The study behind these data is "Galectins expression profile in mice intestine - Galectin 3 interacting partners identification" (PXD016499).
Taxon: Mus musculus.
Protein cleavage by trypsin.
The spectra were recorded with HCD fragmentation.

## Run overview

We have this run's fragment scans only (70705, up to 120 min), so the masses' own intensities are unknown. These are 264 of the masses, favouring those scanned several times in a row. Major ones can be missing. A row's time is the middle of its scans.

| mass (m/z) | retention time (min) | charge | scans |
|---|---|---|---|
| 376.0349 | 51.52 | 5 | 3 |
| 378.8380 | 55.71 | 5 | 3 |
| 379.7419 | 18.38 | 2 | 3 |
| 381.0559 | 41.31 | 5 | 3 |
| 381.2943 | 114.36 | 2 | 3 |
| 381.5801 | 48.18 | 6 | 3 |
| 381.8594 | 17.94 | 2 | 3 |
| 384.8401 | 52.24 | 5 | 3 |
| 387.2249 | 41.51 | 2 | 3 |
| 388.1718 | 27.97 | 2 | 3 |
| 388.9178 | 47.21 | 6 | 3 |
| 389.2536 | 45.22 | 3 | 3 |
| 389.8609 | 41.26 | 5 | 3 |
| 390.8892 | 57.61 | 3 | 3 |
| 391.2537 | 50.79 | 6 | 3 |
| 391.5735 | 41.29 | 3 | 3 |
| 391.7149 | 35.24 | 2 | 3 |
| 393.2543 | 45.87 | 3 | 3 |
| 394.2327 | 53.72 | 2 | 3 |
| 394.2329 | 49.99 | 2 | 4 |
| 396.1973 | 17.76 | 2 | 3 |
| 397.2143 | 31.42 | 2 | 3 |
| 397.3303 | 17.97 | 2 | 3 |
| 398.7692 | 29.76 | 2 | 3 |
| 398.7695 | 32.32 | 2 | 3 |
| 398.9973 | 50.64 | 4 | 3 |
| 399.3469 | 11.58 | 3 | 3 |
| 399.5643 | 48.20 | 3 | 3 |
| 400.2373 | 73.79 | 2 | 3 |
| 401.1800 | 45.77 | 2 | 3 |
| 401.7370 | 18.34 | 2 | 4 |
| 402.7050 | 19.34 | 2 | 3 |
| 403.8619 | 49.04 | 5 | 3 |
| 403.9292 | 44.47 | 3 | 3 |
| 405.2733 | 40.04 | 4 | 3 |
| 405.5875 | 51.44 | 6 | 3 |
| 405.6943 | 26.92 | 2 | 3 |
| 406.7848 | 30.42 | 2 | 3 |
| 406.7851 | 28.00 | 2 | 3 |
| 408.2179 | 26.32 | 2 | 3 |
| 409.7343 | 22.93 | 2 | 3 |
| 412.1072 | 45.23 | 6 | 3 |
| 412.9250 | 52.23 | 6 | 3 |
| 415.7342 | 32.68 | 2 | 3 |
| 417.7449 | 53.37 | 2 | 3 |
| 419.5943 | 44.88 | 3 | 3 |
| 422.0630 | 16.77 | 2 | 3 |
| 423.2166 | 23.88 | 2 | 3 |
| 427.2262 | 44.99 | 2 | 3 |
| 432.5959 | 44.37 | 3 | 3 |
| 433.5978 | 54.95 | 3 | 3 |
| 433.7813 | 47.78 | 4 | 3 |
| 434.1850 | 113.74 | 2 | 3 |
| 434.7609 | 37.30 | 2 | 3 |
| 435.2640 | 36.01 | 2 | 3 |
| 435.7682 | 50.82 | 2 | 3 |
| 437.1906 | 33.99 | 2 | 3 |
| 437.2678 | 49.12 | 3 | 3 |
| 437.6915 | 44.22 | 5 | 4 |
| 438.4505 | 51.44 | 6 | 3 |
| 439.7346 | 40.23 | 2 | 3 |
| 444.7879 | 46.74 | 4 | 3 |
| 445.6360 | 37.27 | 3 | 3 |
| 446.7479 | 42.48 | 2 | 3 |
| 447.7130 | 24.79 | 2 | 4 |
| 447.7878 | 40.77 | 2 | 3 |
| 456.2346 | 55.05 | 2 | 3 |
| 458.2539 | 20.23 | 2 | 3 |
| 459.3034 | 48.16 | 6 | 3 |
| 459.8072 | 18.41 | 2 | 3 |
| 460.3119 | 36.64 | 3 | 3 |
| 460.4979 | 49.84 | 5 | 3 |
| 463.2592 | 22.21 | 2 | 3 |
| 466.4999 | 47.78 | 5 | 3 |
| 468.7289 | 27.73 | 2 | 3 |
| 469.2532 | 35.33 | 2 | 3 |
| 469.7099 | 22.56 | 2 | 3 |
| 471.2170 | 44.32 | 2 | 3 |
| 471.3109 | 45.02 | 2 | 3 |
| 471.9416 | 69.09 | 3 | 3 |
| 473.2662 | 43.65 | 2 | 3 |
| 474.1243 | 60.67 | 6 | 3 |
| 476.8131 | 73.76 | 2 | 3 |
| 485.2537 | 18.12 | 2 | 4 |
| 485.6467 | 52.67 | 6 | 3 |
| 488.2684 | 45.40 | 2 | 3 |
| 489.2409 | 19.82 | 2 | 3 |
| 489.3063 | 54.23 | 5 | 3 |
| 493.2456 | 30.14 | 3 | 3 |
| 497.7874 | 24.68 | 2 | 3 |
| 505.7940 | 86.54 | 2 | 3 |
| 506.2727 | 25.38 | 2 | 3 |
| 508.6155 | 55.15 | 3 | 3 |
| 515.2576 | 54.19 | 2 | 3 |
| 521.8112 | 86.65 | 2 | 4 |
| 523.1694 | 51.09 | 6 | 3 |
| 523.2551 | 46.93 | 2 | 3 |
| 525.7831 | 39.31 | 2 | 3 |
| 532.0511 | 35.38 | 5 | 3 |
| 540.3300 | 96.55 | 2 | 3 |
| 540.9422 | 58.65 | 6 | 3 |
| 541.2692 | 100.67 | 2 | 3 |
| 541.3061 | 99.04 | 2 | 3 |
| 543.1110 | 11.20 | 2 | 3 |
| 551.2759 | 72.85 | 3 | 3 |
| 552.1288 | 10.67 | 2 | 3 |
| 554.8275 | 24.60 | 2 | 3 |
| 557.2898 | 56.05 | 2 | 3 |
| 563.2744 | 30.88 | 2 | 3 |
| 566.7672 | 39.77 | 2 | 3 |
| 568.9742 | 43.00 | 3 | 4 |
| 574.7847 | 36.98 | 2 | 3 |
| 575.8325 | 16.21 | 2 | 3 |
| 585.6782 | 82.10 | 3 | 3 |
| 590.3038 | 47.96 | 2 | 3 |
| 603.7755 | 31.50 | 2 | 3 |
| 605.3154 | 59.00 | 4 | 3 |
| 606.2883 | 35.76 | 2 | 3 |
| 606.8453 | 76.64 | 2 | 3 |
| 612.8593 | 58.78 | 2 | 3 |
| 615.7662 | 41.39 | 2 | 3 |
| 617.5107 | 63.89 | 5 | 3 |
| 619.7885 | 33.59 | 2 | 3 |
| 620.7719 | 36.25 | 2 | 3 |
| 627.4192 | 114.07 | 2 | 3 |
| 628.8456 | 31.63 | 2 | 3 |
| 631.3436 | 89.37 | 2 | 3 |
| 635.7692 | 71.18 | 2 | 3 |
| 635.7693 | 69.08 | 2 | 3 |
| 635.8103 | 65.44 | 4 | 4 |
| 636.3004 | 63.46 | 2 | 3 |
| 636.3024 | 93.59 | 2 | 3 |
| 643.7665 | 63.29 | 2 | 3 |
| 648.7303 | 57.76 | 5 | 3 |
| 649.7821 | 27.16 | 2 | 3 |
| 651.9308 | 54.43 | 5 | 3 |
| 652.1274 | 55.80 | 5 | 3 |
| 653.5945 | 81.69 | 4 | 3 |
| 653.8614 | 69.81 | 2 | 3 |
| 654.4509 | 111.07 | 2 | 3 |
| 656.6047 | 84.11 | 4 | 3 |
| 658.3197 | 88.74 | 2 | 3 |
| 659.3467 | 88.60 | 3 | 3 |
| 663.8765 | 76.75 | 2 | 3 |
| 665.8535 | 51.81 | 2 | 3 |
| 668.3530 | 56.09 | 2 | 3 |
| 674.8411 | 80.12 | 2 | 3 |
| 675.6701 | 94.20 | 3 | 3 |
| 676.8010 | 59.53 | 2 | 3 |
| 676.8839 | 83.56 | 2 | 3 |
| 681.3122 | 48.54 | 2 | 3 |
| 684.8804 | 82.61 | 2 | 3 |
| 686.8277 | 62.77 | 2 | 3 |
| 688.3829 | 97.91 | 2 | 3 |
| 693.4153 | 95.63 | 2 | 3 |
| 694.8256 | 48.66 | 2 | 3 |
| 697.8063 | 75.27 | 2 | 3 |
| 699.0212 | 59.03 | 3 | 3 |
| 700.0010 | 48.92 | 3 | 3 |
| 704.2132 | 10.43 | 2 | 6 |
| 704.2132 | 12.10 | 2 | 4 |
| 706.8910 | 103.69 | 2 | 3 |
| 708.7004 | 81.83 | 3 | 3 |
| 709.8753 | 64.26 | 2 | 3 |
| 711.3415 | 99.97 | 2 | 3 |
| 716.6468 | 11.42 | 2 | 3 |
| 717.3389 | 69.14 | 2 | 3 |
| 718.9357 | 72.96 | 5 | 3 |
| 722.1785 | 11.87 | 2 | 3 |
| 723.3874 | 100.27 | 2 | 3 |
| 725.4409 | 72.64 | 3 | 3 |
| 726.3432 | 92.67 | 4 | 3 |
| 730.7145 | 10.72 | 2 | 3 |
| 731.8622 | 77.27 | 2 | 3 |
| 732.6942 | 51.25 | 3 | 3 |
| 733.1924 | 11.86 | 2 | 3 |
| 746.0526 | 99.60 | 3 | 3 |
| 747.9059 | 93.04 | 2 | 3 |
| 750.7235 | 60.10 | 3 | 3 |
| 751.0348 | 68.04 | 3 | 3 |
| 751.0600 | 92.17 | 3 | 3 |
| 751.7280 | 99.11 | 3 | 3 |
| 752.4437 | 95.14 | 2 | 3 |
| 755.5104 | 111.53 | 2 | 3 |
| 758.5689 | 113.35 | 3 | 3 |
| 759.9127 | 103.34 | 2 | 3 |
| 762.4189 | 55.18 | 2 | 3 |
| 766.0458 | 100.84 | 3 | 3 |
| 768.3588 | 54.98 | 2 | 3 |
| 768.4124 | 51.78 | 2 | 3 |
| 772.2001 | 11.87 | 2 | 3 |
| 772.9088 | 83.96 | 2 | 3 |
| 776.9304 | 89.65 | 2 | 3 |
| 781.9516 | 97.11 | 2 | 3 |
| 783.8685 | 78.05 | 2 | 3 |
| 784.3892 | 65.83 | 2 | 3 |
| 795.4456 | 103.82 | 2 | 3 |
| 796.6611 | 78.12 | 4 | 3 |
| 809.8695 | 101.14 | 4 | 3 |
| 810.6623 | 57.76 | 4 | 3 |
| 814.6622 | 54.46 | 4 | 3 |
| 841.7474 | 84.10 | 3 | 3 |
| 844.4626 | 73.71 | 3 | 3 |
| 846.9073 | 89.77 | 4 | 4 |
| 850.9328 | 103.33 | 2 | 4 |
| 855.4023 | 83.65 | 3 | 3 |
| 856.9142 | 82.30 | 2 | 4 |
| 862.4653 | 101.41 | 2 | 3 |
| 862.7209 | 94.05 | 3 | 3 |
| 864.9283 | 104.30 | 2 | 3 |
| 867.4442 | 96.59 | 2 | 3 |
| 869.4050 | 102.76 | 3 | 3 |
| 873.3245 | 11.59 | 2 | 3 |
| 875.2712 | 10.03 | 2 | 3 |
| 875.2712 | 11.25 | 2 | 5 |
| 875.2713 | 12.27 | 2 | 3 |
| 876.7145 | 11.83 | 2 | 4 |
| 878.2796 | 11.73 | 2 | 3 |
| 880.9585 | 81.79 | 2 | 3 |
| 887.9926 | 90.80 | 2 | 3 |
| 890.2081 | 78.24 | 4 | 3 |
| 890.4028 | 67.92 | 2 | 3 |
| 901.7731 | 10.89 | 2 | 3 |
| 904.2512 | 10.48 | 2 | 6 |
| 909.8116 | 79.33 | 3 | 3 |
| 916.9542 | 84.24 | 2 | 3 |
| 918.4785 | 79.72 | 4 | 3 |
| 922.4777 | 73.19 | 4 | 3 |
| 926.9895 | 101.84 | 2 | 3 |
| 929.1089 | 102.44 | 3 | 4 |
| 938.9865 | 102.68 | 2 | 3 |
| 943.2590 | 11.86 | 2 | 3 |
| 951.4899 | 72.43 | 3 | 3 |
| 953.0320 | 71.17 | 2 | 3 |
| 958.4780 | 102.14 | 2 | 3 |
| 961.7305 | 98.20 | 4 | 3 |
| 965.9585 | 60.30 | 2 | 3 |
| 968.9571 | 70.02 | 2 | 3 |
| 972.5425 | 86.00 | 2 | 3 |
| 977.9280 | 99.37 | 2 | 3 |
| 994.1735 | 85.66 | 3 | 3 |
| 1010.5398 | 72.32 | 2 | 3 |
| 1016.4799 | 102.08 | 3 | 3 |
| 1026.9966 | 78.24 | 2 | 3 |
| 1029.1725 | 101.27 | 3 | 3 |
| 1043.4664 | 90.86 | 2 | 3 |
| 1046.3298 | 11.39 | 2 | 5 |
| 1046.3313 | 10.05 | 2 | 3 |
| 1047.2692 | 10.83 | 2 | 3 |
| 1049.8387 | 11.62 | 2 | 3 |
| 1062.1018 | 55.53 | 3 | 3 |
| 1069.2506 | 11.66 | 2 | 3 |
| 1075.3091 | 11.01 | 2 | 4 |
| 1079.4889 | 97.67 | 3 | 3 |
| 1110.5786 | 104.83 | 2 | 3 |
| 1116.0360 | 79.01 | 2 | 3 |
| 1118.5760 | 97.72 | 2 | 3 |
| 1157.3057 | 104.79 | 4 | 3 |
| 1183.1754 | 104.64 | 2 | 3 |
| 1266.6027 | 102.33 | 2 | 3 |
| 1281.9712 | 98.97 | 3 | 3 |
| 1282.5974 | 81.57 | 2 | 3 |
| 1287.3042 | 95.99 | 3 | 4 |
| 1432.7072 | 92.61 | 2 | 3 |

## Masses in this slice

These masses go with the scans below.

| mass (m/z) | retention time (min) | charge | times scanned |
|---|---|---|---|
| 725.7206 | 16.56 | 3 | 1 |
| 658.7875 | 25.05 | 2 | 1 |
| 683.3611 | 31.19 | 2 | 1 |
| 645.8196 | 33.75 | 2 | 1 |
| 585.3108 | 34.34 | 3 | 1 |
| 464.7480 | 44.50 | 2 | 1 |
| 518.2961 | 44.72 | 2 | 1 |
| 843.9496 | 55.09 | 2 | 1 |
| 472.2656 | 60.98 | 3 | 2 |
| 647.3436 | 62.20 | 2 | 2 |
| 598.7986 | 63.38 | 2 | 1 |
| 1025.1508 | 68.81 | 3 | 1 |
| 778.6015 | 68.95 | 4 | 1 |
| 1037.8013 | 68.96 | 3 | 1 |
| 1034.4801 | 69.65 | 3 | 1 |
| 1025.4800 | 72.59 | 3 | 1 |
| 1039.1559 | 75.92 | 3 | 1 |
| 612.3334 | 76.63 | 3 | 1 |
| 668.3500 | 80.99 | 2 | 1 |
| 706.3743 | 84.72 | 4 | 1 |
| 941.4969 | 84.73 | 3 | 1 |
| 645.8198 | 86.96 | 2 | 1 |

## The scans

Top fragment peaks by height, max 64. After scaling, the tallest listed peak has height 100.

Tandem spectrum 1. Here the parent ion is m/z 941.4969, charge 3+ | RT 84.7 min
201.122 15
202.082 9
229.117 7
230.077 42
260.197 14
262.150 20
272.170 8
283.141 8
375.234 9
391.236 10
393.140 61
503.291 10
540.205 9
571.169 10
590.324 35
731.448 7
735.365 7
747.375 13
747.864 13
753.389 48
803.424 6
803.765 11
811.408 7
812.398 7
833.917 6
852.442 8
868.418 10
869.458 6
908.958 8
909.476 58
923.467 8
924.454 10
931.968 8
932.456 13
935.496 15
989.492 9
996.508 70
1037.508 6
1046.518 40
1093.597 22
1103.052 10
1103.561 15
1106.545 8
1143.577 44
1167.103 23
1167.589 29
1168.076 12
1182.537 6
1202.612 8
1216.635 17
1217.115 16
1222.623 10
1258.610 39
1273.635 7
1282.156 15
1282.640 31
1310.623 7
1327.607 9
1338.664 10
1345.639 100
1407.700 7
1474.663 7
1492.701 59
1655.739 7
Fragment annotation: 260.197: y2 +LK, 391.236: y3 +M, 731.448: y6 +IQV, 229.117: b2 +EV, 747.375: b14^2+, 868.418: b16^2+ +EL, 1046.518: b19^2+ +LQD, 1103.052: b20^2+ +I, 1167.103: b21^2+ +Q, 1216.635: b22^2+ +V, 1282.156: b23^2+ +M, 1338.664: b24^2+ +L, 1037.508: b19-18^2+, 1273.635: b23-17^2+, 201.122: a2, 935.496: parent-18^3+, 1103.561: b20^2+ iso1
Possible sequences:
1. EVADEVTRPRPAGDELLQDIQVMLK	strong, 90%

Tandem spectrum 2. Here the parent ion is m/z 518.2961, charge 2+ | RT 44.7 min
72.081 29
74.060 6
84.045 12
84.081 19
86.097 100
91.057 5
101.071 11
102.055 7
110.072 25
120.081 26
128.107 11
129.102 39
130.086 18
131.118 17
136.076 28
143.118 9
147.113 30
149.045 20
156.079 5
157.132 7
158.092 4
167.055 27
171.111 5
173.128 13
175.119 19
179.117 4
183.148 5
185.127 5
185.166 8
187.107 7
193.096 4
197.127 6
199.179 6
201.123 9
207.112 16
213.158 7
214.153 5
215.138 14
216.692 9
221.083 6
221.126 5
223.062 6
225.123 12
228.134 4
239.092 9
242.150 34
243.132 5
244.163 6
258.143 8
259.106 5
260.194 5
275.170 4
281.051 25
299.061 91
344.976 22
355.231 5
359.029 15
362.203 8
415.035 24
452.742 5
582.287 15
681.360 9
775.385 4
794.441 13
Fragment annotation: 147.113: y1 +K, 275.170: y2 +Q, 362.203: y3 +S, 582.287: y5 +GY, 681.360: y6 +V, 794.441: y7 +L, 242.150: b2 +IQ, 355.231: b3 +L, 129.102: y1-18, 130.086: y1-17, 258.143: y2-17, 452.742: y8-18^2+, 225.123: b2-17, 214.153: a2, 72.081: immonium V, 84.045: immonium Q-17, 84.081: immonium K-17, 86.097: immonium L/I, 101.071: immonium Q, 136.076: immonium Y
Possible sequences:
1. IQLVGYSQK	very strong, 99%

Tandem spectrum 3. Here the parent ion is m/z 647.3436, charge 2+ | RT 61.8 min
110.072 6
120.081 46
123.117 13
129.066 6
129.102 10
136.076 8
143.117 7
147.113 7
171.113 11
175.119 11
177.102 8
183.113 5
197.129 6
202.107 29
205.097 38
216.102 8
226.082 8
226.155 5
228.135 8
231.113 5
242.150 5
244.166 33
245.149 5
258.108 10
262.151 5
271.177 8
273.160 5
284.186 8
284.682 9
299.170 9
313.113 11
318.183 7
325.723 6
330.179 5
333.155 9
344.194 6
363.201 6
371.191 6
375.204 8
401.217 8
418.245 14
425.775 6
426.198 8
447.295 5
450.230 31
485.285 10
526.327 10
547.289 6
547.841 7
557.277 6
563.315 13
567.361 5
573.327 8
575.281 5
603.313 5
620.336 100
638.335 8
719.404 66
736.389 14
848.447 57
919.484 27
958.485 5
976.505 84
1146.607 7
Fragment annotation: 175.119: y1 +R, 262.151: y2 +S, 363.201: y3 +T, 450.230: y4 +S, 563.315: y5 +I, 620.336: y6 +G, 719.404: y7 +V, 848.447: y8 +E, 919.484: y9 +A, 976.505: y10 +G, 1146.607: y12 +GL, 205.097: b2 +FG, 318.183: b3 +L, 375.204: b4 +G, 575.281: b6 +AE, 603.313: y6-17, 557.277: b6-18, 177.102: a2, 547.289: a6, 638.335: parent-18^2+, 129.066: int. GA, 143.117: int. GL-28, 171.113: int. GL, 228.135: int. GLG, 242.150: int. LGA, 258.108: int. GAE, 299.170: int. GLGA, 371.191: int. LGAE, 120.081: immonium F
Possible sequences:
1. FGLGAEVGISTSR	very strong, 99%

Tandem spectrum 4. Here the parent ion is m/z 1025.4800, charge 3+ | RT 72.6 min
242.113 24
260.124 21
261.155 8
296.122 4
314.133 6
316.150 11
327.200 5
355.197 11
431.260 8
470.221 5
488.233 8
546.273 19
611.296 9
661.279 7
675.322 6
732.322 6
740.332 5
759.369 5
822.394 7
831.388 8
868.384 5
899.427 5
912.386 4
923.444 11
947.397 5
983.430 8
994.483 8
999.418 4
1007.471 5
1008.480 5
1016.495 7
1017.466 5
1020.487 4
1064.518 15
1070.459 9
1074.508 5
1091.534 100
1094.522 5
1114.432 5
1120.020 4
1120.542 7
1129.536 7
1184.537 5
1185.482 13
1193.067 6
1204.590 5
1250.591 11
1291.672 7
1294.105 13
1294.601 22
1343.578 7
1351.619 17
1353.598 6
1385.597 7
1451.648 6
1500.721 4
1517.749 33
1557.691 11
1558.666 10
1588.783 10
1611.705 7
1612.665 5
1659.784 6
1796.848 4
Fragment annotation: 261.155: y2 +NK, 431.260: y4 +AV, 675.322: y6 +ED, 822.394: y7 +F, 923.444: y8 +T, 994.483: y9 +A, 1091.534: y10 +P, 546.273: y10^2+, 1291.672: y12 +SI, 1517.749: y14 +PE, 759.369: y14^2+, 1588.783: y15 +A, 1796.848: y17 +HA, 1064.518: y20^2+ +PYA, 1193.067: y22^2+ +QE, 1250.591: y23^2+ +N[Deamidated], 1294.105: y24^2+ +S, 1351.619: y25^2+ +D, 1451.648: y27^2+ +SI, 260.124: b3 +TAS, 488.233: b5 +ID, 947.397: b9, 1557.691: b15, 1074.508: y10-17, 1500.721: y14-17, 1007.471: y19-17^2+, 1120.020: y21-18^2+, 1120.542: y21-17^2+, 1184.537: y22-17^2+, 242.113: b3-18, 355.197: b4-18, 470.221: b5-18, 983.430: b19-18^2+, 296.122: int. PES-18, 314.133: int. PES, 316.150: int. SID, 611.296: int. PYAHAA, 661.279: int. PATFED, 1294.601: y24^2+ iso1
Possible sequences:
1. TASIDSN[Deamidated]QEPYAHAAPESIPATFEDAVNK	strong, 95%

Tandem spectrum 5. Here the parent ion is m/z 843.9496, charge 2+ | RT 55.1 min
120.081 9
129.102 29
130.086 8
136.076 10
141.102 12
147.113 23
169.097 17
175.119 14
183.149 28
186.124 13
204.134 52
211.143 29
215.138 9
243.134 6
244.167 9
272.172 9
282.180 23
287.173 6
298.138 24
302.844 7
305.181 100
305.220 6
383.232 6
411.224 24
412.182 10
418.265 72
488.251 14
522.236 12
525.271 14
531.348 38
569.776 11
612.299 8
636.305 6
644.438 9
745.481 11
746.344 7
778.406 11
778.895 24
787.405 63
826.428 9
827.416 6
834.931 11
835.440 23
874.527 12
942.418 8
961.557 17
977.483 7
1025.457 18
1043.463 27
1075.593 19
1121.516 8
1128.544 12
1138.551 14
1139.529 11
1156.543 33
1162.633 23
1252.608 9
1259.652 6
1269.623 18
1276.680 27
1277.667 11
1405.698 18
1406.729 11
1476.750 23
Fragment annotation: 147.113: y1 +K, 204.134: y2 +G, 305.181: y3 +T, 418.265: y4 +I, 531.348: y5 +I, 644.438: y6 +I, 745.481: y7 +T, 874.527: y8 +E, 961.557: y9 +S, 1075.593: y10 +N, 1162.633: y11 +S, 1276.680: y12 +N, 1405.698: y13 +E, 1476.750: y14 +A, 787.405: y15^2+ +P, 211.143: b2 +LP, 282.180: b3 +A, 411.224: b4 +E, 525.271: b5 +N, 612.299: b6 +S, 942.418: b9 +NSE, 1043.463: b10 +T, 1156.543: b11 +I, 1269.623: b12 +I, 129.102: y1-18, 130.086: y1-17, 186.124: y2-18, 287.173: y3-18, 1259.652: y12-17, 778.406: y15-18^2+, 778.895: y15-17^2+, 1025.457: b10-18, 1139.529: b11-17, 1252.608: b12-17, 183.149: a2, 1128.544: a11, 835.440: parent-17^2+, 141.102: int. PA-28, 169.097: int. PA, 215.138: int. TI, 298.138: int. PAE, 412.182: int. PAEN
Possible sequences:
1. LPAENSNSETIIITGK	very strong, 99%

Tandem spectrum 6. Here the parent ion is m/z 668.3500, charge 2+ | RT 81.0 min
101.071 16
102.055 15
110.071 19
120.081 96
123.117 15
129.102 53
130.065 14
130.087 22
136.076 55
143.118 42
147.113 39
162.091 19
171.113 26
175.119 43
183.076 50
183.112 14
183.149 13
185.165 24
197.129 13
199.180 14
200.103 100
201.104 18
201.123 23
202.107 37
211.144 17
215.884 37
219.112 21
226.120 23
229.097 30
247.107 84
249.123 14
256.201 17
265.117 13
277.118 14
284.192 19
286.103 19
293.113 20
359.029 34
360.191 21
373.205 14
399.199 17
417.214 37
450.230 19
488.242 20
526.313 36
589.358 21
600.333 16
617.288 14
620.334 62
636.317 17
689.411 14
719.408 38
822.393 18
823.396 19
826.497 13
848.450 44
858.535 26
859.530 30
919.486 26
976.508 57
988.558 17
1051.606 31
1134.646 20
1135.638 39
Against scan 3, the neutral mass is about 42.01 Da heavier. Shared peaks include that scan's y1, y4, y6, y7, y8, y9 and y10. Moved by the same mass: scan 3's b2 to 247.107, b3 to 360.191, b4 to 417.214, b6 to 617.288.
Fragment annotation: 175.119: y1 +R, 450.230: y4 +STS, 620.334: y6 +GI, 719.408: y7 +V, 848.450: y8 +E, 919.486: y9 +A, 976.508: y10 +G, 247.107: b2 +[Acetyl]-FG, 360.191: b3 +L, 417.214: b4 +G, 488.242: b5 +A, 617.288: b6 +E, 229.097: b2-18, 399.199: b4-18, 162.091: a1, 219.112: a2, 102.055: immonium E, 120.081: immonium F
Possible sequences:
1. [Acetyl]-FGLGAEVGISTSR	strong, 85%

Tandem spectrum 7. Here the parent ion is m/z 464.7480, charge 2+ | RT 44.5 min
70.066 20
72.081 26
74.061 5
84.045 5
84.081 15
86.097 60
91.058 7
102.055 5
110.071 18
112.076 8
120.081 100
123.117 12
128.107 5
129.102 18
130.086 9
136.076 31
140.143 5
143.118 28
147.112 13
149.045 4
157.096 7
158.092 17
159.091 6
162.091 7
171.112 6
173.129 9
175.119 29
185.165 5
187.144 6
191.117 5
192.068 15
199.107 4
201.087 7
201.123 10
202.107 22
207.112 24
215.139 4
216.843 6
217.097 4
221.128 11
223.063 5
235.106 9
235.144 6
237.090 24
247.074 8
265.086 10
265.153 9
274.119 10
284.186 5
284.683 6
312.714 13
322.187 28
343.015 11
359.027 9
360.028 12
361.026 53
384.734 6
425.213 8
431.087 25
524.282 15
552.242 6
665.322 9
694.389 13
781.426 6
Fragment annotation: 175.119: y1 +R, 425.213: y3 +YS, 524.282: y4 +V, 694.389: y6 +GI, 781.426: y7 +S, 235.106: b2 +FS, 158.092: y1-17, 217.097: b2-18, 274.119: b3-18, 207.112: a2, 72.081: immonium V, 86.097: immonium L/I, 120.081: immonium F, 136.076: immonium Y
Possible sequences:
1. FSGIVYSR	very strong, 99%

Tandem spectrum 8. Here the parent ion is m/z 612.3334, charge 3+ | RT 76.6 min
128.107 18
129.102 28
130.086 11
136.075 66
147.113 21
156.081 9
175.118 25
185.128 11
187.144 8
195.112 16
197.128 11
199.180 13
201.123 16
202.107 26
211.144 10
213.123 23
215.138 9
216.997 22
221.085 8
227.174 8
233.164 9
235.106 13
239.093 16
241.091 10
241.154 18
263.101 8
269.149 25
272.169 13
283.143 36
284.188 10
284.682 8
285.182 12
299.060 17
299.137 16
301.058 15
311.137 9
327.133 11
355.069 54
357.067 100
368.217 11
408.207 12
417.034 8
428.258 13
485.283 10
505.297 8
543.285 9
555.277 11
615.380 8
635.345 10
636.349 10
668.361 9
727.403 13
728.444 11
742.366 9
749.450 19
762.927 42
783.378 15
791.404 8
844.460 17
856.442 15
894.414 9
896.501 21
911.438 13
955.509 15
Fragment annotation: 147.113: y1 +K, 505.297: y5, 727.403: y14^2+, 762.927: y15^2+ +A, 844.460: y16^2+ +Y, 311.137: b2 +FY, 742.366: b6, 129.102: y1-18, 130.086: y1-17, 201.123: y4-17^2+, 283.143: a2, 136.075: immonium Y
Possible sequences:
1. FYAFGRVFSGVVSTGLK	strong, 90%

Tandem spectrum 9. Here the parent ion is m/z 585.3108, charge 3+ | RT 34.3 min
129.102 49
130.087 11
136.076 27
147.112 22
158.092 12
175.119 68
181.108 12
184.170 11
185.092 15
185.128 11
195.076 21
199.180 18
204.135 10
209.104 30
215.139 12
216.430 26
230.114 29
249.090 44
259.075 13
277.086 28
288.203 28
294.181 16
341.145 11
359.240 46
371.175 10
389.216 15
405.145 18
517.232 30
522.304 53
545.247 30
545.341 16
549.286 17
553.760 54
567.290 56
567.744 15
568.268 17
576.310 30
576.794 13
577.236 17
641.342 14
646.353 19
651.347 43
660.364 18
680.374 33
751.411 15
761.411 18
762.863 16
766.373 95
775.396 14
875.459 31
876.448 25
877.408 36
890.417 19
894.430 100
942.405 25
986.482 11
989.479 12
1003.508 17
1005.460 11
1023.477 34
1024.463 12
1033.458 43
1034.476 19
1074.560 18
Fragment annotation: 175.119: y1 +R, 545.341: y4 +LKE, 660.364: y5 +D, 761.411: y6 +T, 875.459: y7 +N, 1074.560: y9 +AQ, 209.104: b2 +HA, 567.290: b6, 680.374: b7 +L, 751.411: b8 +A, 158.092: y1-17, 181.108: a2
Possible sequences:
1. HALSSALAQNTDLKER	very strong, 99%
Likely co-fragmented peptide: TQYDKEVDEGSLNAGK/3 at m/z 585.28, with 147.112: y1, 204.135: y2, 230.114: b2, 389.216: y4, 646.353: y7, 775.396: y8, 890.417: y9

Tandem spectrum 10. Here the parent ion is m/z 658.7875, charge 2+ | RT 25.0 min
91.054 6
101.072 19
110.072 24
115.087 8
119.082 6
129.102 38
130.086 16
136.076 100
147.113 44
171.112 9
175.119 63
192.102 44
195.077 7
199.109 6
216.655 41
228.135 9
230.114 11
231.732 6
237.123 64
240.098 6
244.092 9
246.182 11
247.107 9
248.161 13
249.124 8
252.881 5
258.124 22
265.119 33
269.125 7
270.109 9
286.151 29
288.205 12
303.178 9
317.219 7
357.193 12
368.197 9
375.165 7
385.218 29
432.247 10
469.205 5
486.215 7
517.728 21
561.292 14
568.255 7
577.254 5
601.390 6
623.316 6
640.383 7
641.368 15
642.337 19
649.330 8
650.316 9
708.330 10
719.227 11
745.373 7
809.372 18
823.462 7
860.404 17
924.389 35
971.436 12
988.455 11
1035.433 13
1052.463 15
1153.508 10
Fragment annotation: 147.113: y1 +K, 246.182: y2 +V, 317.219: y3 +A, 432.247: y4 +D, 561.292: y5 +E, 708.330: y6 +M[Oxidation], 809.372: y7 +T, 924.389: y8 +D, 1052.463: y9 +Q, 1153.508: y10 +T, 577.254: y10^2+, 265.119: b2 +YT, 129.102: y1-18, 130.086: y1-17, 745.373: y7-64, 860.404: y8-64, 988.455: y9-64, 1035.433: y9-17, 517.728: y9-18^2+, 568.255: y10-18^2+, 247.107: b2-18, 375.165: b3-18, 237.123: a2, 171.112: int. AV, 230.114: int. TQ, 244.092: int. QD, 101.072: immonium Q, 136.076: immonium Y
Possible sequences:
1. YTQDTM[Oxidation]EDAVK	very strong, 99%

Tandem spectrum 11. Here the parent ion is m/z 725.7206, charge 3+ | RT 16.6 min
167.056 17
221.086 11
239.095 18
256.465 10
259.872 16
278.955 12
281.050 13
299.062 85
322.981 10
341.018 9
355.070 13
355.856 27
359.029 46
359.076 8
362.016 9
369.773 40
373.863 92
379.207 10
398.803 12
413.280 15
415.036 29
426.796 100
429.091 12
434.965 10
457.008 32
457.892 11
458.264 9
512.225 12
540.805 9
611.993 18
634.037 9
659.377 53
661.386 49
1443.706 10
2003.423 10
Fragment annotation: no assignments
Possible sequences: none found

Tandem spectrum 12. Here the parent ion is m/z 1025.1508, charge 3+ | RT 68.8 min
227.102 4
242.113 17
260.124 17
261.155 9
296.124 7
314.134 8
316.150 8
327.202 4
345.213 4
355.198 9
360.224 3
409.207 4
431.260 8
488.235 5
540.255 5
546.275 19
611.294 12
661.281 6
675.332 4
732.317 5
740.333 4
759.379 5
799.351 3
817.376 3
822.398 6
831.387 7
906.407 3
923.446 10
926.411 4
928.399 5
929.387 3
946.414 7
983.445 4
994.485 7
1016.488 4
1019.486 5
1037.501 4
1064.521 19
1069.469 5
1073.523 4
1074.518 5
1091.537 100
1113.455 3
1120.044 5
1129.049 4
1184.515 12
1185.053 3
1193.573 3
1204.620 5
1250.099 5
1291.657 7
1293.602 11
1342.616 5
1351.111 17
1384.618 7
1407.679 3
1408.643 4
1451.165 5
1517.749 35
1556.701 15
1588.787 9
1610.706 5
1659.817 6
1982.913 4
Relative to scan 4, this peptide measures about 0.99 Da lighter. The peaks in common include that scan's y9, y10, y10^2+, y12, y14, y14^2+, y15 and y20^2+. Moved by the same mass, divided by the ion's charge: that scan's b9 to 946.414, b15 to 1556.701, y23^2+ to 1250.099, y24^2+ to 1293.602, y25^2+ to 1351.111.
Fragment annotation: 261.155: y2 +NK, 360.224: y3 +V, 431.260: y4 +A, 675.332: y6 +ED, 822.398: y7 +F, 923.446: y8 +T, 994.485: y9 +A, 1091.537: y10 +P, 546.275: y10^2+, 1204.620: y11 +I, 1291.657: y12 +S, 1517.749: y14 +PE, 759.379: y14^2+, 1588.787: y15 +A, 1659.817: y16 +A, 1064.521: y20^2+, 1129.049: y21^2+ +E, 1250.099: y23^2+ +NQ, 1293.602: y24^2+ +S, 1351.111: y25^2+ +D, 1407.679: y26^2+ +I, 1451.165: y27^2+ +S, 260.124: b3 +TAS, 488.235: b5 +ID, 817.376: b8 +SNQ, 946.414: b9 +E, 1556.701: b15, 1982.913: b19, 1073.523: y10-18, 1074.518: y10-17, 1120.044: y21-18^2+, 1342.616: y25-17^2+, 242.113: b3-18, 355.198: b4-18, 799.351: b8-18, 928.399: b9-18, 929.387: b9-17, 926.411: b18-18^2+, 983.445: b19-17^2+, 1019.486: parent-17^3+, 227.102: int. EP, 296.124: int. PES-18, 314.134: int. PES, 316.150: int. SID, 540.255: int. PYAHA, 611.294: int. PYAHAA, 661.281: int. PATFED
Possible sequences:
1. TASIDSNQEPYAHAAPESIPATFEDAVNK	very strong, 99%

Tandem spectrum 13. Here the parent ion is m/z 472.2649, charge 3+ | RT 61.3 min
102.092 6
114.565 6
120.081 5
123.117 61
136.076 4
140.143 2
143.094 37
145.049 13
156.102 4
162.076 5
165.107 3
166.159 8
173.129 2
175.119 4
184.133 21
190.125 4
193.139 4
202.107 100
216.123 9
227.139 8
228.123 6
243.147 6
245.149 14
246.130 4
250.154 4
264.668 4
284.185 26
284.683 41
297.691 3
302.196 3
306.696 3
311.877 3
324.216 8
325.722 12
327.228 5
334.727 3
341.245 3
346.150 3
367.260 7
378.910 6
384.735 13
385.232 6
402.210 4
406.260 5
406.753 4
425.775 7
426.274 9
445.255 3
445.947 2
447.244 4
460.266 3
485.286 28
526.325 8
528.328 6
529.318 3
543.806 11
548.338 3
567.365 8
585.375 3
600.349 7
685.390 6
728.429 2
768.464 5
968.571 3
Fragment annotation: 175.119: y1 +R, 460.266: y3 +WV, 543.806: y8^2+, 600.349: y9^2+ +L
Possible sequences:
1. GGTLLREDLWVR	strong, 90%

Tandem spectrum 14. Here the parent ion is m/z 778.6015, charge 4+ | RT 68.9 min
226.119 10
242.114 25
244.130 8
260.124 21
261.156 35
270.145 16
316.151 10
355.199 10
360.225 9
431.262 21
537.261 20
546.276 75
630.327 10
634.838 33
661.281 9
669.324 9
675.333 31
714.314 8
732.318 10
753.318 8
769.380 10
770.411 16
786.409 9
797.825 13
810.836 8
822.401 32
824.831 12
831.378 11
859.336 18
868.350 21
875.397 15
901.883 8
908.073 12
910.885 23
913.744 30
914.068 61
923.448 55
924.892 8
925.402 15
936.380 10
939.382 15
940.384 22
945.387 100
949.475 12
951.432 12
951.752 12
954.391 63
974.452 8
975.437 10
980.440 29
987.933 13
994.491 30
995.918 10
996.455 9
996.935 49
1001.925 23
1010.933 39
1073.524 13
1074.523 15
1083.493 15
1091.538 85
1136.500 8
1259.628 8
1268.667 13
Fragment annotation: no assignments
Possible sequences: no peptide assigned

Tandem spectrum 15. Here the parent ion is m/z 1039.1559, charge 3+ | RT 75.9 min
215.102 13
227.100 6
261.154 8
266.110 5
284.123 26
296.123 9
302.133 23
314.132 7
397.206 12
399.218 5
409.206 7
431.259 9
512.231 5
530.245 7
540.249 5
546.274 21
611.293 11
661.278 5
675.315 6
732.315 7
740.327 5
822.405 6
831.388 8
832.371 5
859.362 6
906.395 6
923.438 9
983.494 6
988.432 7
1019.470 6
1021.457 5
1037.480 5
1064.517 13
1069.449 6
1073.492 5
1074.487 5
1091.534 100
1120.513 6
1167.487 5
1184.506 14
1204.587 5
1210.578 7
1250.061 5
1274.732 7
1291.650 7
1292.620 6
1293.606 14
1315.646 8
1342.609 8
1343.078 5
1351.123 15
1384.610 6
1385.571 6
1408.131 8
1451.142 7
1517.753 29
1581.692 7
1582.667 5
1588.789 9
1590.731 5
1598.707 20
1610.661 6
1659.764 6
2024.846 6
Fragment annotation: 261.154: y2 +NK, 431.259: y4 +AV, 822.405: y7 +FED, 923.438: y8 +T, 1091.534: y10 +PA, 546.274: y10^2+, 1291.650: y12 +SI, 1517.753: y14 +PE, 1588.789: y15 +A, 1064.517: y20^2+, 1293.606: y24^2+, 1351.123: y25^2+ +D, 215.102: b2 +[Acetyl]-TA, 302.133: b3 +S, 530.245: b5 +ID, 988.432: b9, 1598.707: b15, 1343.078: b25^2+, 1120.513: y21-17^2+, 1342.609: y25-17^2+, 284.123: b3-18, 397.206: b4-18, 512.231: b5-18, 1581.692: b15-17, 227.100: int. EP, 296.123: int. PES-18, 314.132: int. PES, 611.293: int. PYAHAA, 661.278: int. PATFED
Possible sequences:
1. [Acetyl]-TASIDSNQEPYAHAAPESIPATFEDAVNK	very weak, 35%

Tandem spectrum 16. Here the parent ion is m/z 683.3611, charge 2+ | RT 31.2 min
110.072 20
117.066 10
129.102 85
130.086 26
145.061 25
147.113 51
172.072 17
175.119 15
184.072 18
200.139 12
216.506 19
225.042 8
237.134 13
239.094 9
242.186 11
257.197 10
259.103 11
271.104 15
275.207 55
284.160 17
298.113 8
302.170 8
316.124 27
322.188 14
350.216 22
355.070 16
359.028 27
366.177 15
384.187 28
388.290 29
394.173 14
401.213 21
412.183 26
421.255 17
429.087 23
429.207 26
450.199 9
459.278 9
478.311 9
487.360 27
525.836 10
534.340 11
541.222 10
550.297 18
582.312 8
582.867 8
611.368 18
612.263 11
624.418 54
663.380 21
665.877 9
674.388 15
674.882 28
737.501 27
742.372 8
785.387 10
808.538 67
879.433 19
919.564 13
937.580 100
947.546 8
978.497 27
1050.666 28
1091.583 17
Fragment annotation: 175.119: y1 +R, 459.278: y3 +QR, 582.312: y9^2+, 302.170: b3 +TTV, 785.387: y6-17, 284.160: b3-18
Possible sequences:
1. TTVYVVEDQRR	strong, 85%
Likely co-fragmented peptide: GSGNLEAIHVIKK/2 at m/z 683.40, with 145.061: b2, 147.113: y1, 275.207: y2, 316.124: b4, 388.290: y3, 429.207: b5, 487.360: y4, 624.418: y5, 737.501: y6, 742.372: b8, 808.538: y7, 879.433: b9, 937.580: y8, 978.497: b10, 1050.666: y9, 1091.583: b11

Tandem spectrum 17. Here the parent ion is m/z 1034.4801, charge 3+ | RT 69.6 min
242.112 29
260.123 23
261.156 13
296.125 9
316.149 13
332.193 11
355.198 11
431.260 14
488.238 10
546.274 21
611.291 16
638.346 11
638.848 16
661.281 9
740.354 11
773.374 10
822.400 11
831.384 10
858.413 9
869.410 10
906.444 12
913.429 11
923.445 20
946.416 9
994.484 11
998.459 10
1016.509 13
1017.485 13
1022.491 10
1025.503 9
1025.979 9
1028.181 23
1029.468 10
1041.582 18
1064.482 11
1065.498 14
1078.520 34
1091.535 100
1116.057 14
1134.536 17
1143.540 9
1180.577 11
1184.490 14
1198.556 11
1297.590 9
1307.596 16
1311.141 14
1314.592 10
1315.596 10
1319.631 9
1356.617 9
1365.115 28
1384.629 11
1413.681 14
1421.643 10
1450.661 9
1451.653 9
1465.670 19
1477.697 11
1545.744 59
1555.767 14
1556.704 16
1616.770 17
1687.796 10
Compared with scan 12, this peptide measures about 27.99 Da heavier. Recurring here: that scan's b15, y2, y4, y7, y8, y9, y10 and y10^2+. Shifted by that mass, divided by the ion's charge: scan 12's y12 to 1319.631, y14 to 1545.744, y14^2+ to 773.374, y15 to 1616.770, y16 to 1687.796.
Fragment annotation: 261.156: y2 +NK, 431.260: y4 +AV, 822.400: y7 +FED, 923.445: y8 +T, 994.484: y9 +A, 1091.535: y10 +P, 546.274: y10^2+, 1319.631: y12 +S[Formyl]I, 1545.744: y14 +PE, 773.374: y14^2+, 1616.770: y15 +A, 1687.796: y16 +A, 1078.520: y20^2+, 1307.596: y24^2+, 1365.115: y25^2+ +D, 1421.643: y26^2+ +I, 260.123: b3 +TAS, 488.238: b5 +ID, 946.416: b9, 1556.704: b15, 1134.536: y21-17^2+, 1198.556: y22-17^2+, 1356.617: y25-17^2+, 242.112: b3-18, 355.198: b4-18, 316.149: int. SID, 611.291: int. PYAHAA, 661.281: int. PATFED
Possible sequences:
1. TASIDSNQEPYAHAAPES[Formyl]IPATFEDAVNK	strong, 85%

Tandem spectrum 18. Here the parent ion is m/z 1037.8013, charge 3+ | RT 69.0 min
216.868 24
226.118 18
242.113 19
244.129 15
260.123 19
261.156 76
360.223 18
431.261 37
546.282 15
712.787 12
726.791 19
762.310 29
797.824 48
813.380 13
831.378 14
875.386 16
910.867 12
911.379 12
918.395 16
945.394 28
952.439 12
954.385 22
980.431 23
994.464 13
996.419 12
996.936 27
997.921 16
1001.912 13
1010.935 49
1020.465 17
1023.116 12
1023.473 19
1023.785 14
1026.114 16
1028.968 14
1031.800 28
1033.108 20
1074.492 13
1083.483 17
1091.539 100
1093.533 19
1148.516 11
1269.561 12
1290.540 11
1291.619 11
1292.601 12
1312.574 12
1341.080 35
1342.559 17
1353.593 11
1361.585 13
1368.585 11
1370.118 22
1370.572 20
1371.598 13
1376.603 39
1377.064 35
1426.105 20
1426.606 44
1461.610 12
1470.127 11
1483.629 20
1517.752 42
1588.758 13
Relative to scan 12, this peptide measures about 37.95 Da heavier. Recurring here: that scan's b3, y2, y3, y4, y10, y14 and y15. Shifted by that mass, divided by the ion's charge: scan 12's y24^2+ to 1312.574, y27^2+ to 1470.127.
Fragment annotation: 261.156: y2 +NK, 360.223: y3 +V, 431.261: y4 +A, 546.282: y5 +D, 1091.539: y10, 1517.752: y14, 1588.758: y15 +A, 1312.574: y24^2+, 1370.118: y25^2+ +D, 1470.127: y27^2+ +SI, 980.431: y27^3+, 260.123: b3 +TAS, 726.791: b13^2+, 762.310: b14^2+ +A, 797.824: b15^2+ +A, 910.867: b17^2+ +PE, 954.385: b18^2+ +S, 1010.935: b19^2+ +I, 1341.080: b25^2+, 1376.603: b26^2+ +A, 1426.105: b27^2+ +V, 244.129: y2-17, 1074.492: y10-17, 1361.585: y25-17^2+, 242.113: b3-18, 945.394: b18-18^2+, 1001.912: b19-18^2+, 1031.800: parent-18^3+, 1426.606: b27^2+ iso1
Possible sequences:
1. TASIDSNQEPYAHAAPESIPATFEDAVNK + a calcium ion in place of two protons (+37.947 Da) (site open)	strong, 90%

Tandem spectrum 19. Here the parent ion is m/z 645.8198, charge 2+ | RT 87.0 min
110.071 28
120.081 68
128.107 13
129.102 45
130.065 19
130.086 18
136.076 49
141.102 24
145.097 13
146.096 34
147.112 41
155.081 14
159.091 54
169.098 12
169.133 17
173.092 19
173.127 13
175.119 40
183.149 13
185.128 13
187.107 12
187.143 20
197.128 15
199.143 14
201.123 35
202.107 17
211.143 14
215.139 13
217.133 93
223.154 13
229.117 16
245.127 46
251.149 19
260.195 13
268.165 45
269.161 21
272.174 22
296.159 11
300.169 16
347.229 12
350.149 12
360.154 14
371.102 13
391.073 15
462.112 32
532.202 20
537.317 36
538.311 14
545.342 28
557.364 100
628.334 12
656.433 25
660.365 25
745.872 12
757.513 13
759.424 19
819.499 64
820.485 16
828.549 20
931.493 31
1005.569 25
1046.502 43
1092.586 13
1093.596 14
Fragment annotation: 175.119: y1 +R, 545.342: y5, 660.365: y6 +D, 759.424: y7 +V, 931.493: y9 +GD, 1046.502: y10 +D, 245.127: b2 +[Delta:H(2)C(2)]-FA, 360.154: b3 +D, 532.202: b5 +GD, 146.096: a1, 217.133: a2, 120.081: immonium F
Possible sequences:
1. [Delta:H(2)C(2)]-FADGDVDAVLSR	moderate, 80%

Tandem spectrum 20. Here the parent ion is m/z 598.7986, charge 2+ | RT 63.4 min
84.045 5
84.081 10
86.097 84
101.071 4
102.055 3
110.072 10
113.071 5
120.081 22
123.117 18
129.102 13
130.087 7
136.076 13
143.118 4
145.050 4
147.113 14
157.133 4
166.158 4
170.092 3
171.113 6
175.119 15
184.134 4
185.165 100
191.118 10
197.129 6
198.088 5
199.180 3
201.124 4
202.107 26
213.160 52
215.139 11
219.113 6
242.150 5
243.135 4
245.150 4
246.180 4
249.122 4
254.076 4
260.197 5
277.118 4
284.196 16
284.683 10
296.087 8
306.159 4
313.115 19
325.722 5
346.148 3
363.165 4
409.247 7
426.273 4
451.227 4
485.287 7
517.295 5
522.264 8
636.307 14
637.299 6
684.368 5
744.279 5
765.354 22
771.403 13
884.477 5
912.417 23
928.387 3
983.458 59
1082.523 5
Fragment annotation: 147.113: y1 +K, 246.180: y2 +V, 409.247: y3 +Y, 684.368: y5 +FQ, 771.403: y6 +S, 884.477: y7 +L, 198.088: b2 +[Delta:H(2)C(2)]-NG, 313.115: b3 +D, 129.102: y1-18, 130.087: y1-17, 296.087: b3-17, 113.071: a1, 170.092: a2, 363.165: int. SFQ, 84.045: immonium Q-17, 84.081: immonium K-17, 86.097: immonium L/I, 101.071: immonium Q, 120.081: immonium F, 136.076: immonium Y
Possible sequences:
1. [Delta:H(2)C(2)]-NGDLSFQYVK	moderate, 70%

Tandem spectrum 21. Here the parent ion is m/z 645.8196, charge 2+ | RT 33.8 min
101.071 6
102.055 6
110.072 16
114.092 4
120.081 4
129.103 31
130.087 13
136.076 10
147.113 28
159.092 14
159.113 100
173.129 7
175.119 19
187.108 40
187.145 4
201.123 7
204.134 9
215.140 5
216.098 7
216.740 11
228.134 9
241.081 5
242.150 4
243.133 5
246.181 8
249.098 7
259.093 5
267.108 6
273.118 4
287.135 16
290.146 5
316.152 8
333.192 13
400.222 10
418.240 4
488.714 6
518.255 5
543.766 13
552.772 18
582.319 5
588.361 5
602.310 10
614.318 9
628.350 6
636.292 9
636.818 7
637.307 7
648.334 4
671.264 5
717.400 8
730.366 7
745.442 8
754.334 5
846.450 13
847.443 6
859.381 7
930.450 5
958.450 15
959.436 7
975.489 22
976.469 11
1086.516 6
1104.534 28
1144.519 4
Fragment annotation: 147.113: y1 +K, 333.192: y2 +W, 588.361: y4 +RV, 717.400: y5 +E, 846.450: y6 +E, 975.489: y7 +E, 1104.534: y8 +E, 552.772: y8^2+, 602.310: y9^2+ +V, 187.108: b2 +SV, 316.152: b3 +E, 859.381: b7, 958.450: b8 +V, 1144.519: b9 +W, 129.103: y1-18, 130.087: y1-17, 1086.516: y8-18, 543.766: y8-18^2+, 159.113: a2, 930.450: a8, 636.818: parent-18^2+, 637.307: parent-17^2+, 241.081: int. EE-18, 259.093: int. EE, 102.055: immonium E, 159.092: immonium W
Possible sequences:
1. SVEEEERVWK	very strong, 99%

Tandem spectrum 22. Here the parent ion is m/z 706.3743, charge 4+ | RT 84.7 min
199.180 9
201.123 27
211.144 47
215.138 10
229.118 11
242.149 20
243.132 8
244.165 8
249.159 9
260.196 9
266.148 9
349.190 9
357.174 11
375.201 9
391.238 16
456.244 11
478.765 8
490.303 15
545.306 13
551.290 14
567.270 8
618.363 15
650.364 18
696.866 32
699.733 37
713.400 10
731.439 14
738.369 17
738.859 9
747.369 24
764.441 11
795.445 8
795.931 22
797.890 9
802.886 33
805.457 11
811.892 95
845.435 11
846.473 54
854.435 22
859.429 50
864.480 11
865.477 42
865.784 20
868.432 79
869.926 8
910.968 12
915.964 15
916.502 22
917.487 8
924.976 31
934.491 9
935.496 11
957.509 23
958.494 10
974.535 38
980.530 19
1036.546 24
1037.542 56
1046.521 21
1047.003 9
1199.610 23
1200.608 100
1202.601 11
Same neutral mass as scan 1, in a different charge state and at about the same time. Shared peaks include scan 1's b2, b14^2+, b16^2+, b19^2+, y2 and y3.
Fragment annotation: 260.196: y2 +LK, 391.238: y3 +M, 490.303: y4 +V, 618.363: y5 +Q, 846.473: y7 +DI, 974.535: y8 +Q, 229.118: b2 +EV, 747.369: b14^2+, 811.892: b15^2+ +E, 868.432: b16^2+ +L, 924.976: b17^2+ +L, 1046.521: b19^2+ +QD, 957.509: y8-17, 478.765: y8-18^2+, 738.369: b14-18^2+, 738.859: b14-17^2+, 802.886: b15-18^2+, 859.429: b16-18^2+, 915.964: b17-18^2+, 201.123: a2, 215.138: int. EL-28, 242.149: int. LQ, 243.132: int. EL, 357.174: int. LQD, 456.244: int. DIQV
Possible sequences:
1. EVADEVTRPRPAGDELLQDIQVMLK	strong, 90%

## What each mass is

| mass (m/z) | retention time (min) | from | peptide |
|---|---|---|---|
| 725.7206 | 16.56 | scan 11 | unknown |
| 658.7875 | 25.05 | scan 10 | YTQDTM[Oxidation]EDAVK |
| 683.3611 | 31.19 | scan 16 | TTVYVVEDQRR |
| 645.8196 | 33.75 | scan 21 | SVEEEERVWK |
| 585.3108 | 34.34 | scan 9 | HALSSALAQNTDLKER |
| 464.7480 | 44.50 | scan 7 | FSGIVYSR |
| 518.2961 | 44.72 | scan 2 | IQLVGYSQK |
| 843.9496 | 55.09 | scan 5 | LPAENSNSETIIITGK |
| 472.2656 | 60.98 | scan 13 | GGTLLREDLWVR |
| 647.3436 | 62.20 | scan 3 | FGLGAEVGISTSR |
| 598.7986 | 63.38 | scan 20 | [Delta:H(2)C(2)]-NGDLSFQYVK (uncertain) |
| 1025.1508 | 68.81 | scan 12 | TASIDSNQEPYAHAAPESIPATFEDAVNK |
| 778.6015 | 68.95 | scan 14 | unknown |
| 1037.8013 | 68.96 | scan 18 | TASIDSNQEPYAHAAPESIPATFEDAVNK with a calcium ion in place of two protons (+37.947 Da) (unlocalised) |
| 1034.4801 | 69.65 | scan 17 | TASIDSNQEPYAHAAPES[Formyl]IPATFEDAVNK |
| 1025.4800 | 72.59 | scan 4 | TASIDSN[Deamidated]QEPYAHAAPESIPATFEDAVNK |
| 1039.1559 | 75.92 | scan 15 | [Acetyl]-TASIDSNQEPYAHAAPESIPATFEDAVNK (only a guess) |
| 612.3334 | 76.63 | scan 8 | FYAFGRVFSGVVSTGLK |
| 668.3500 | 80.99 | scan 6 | [Acetyl]-FGLGAEVGISTSR |
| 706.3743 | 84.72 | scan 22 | EVADEVTRPRPAGDELLQDIQVMLK |
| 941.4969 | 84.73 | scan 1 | EVADEVTRPRPAGDELLQDIQVMLK |
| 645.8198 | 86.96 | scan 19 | [Delta:H(2)C(2)]-FADGDVDAVLSR (uncertain) |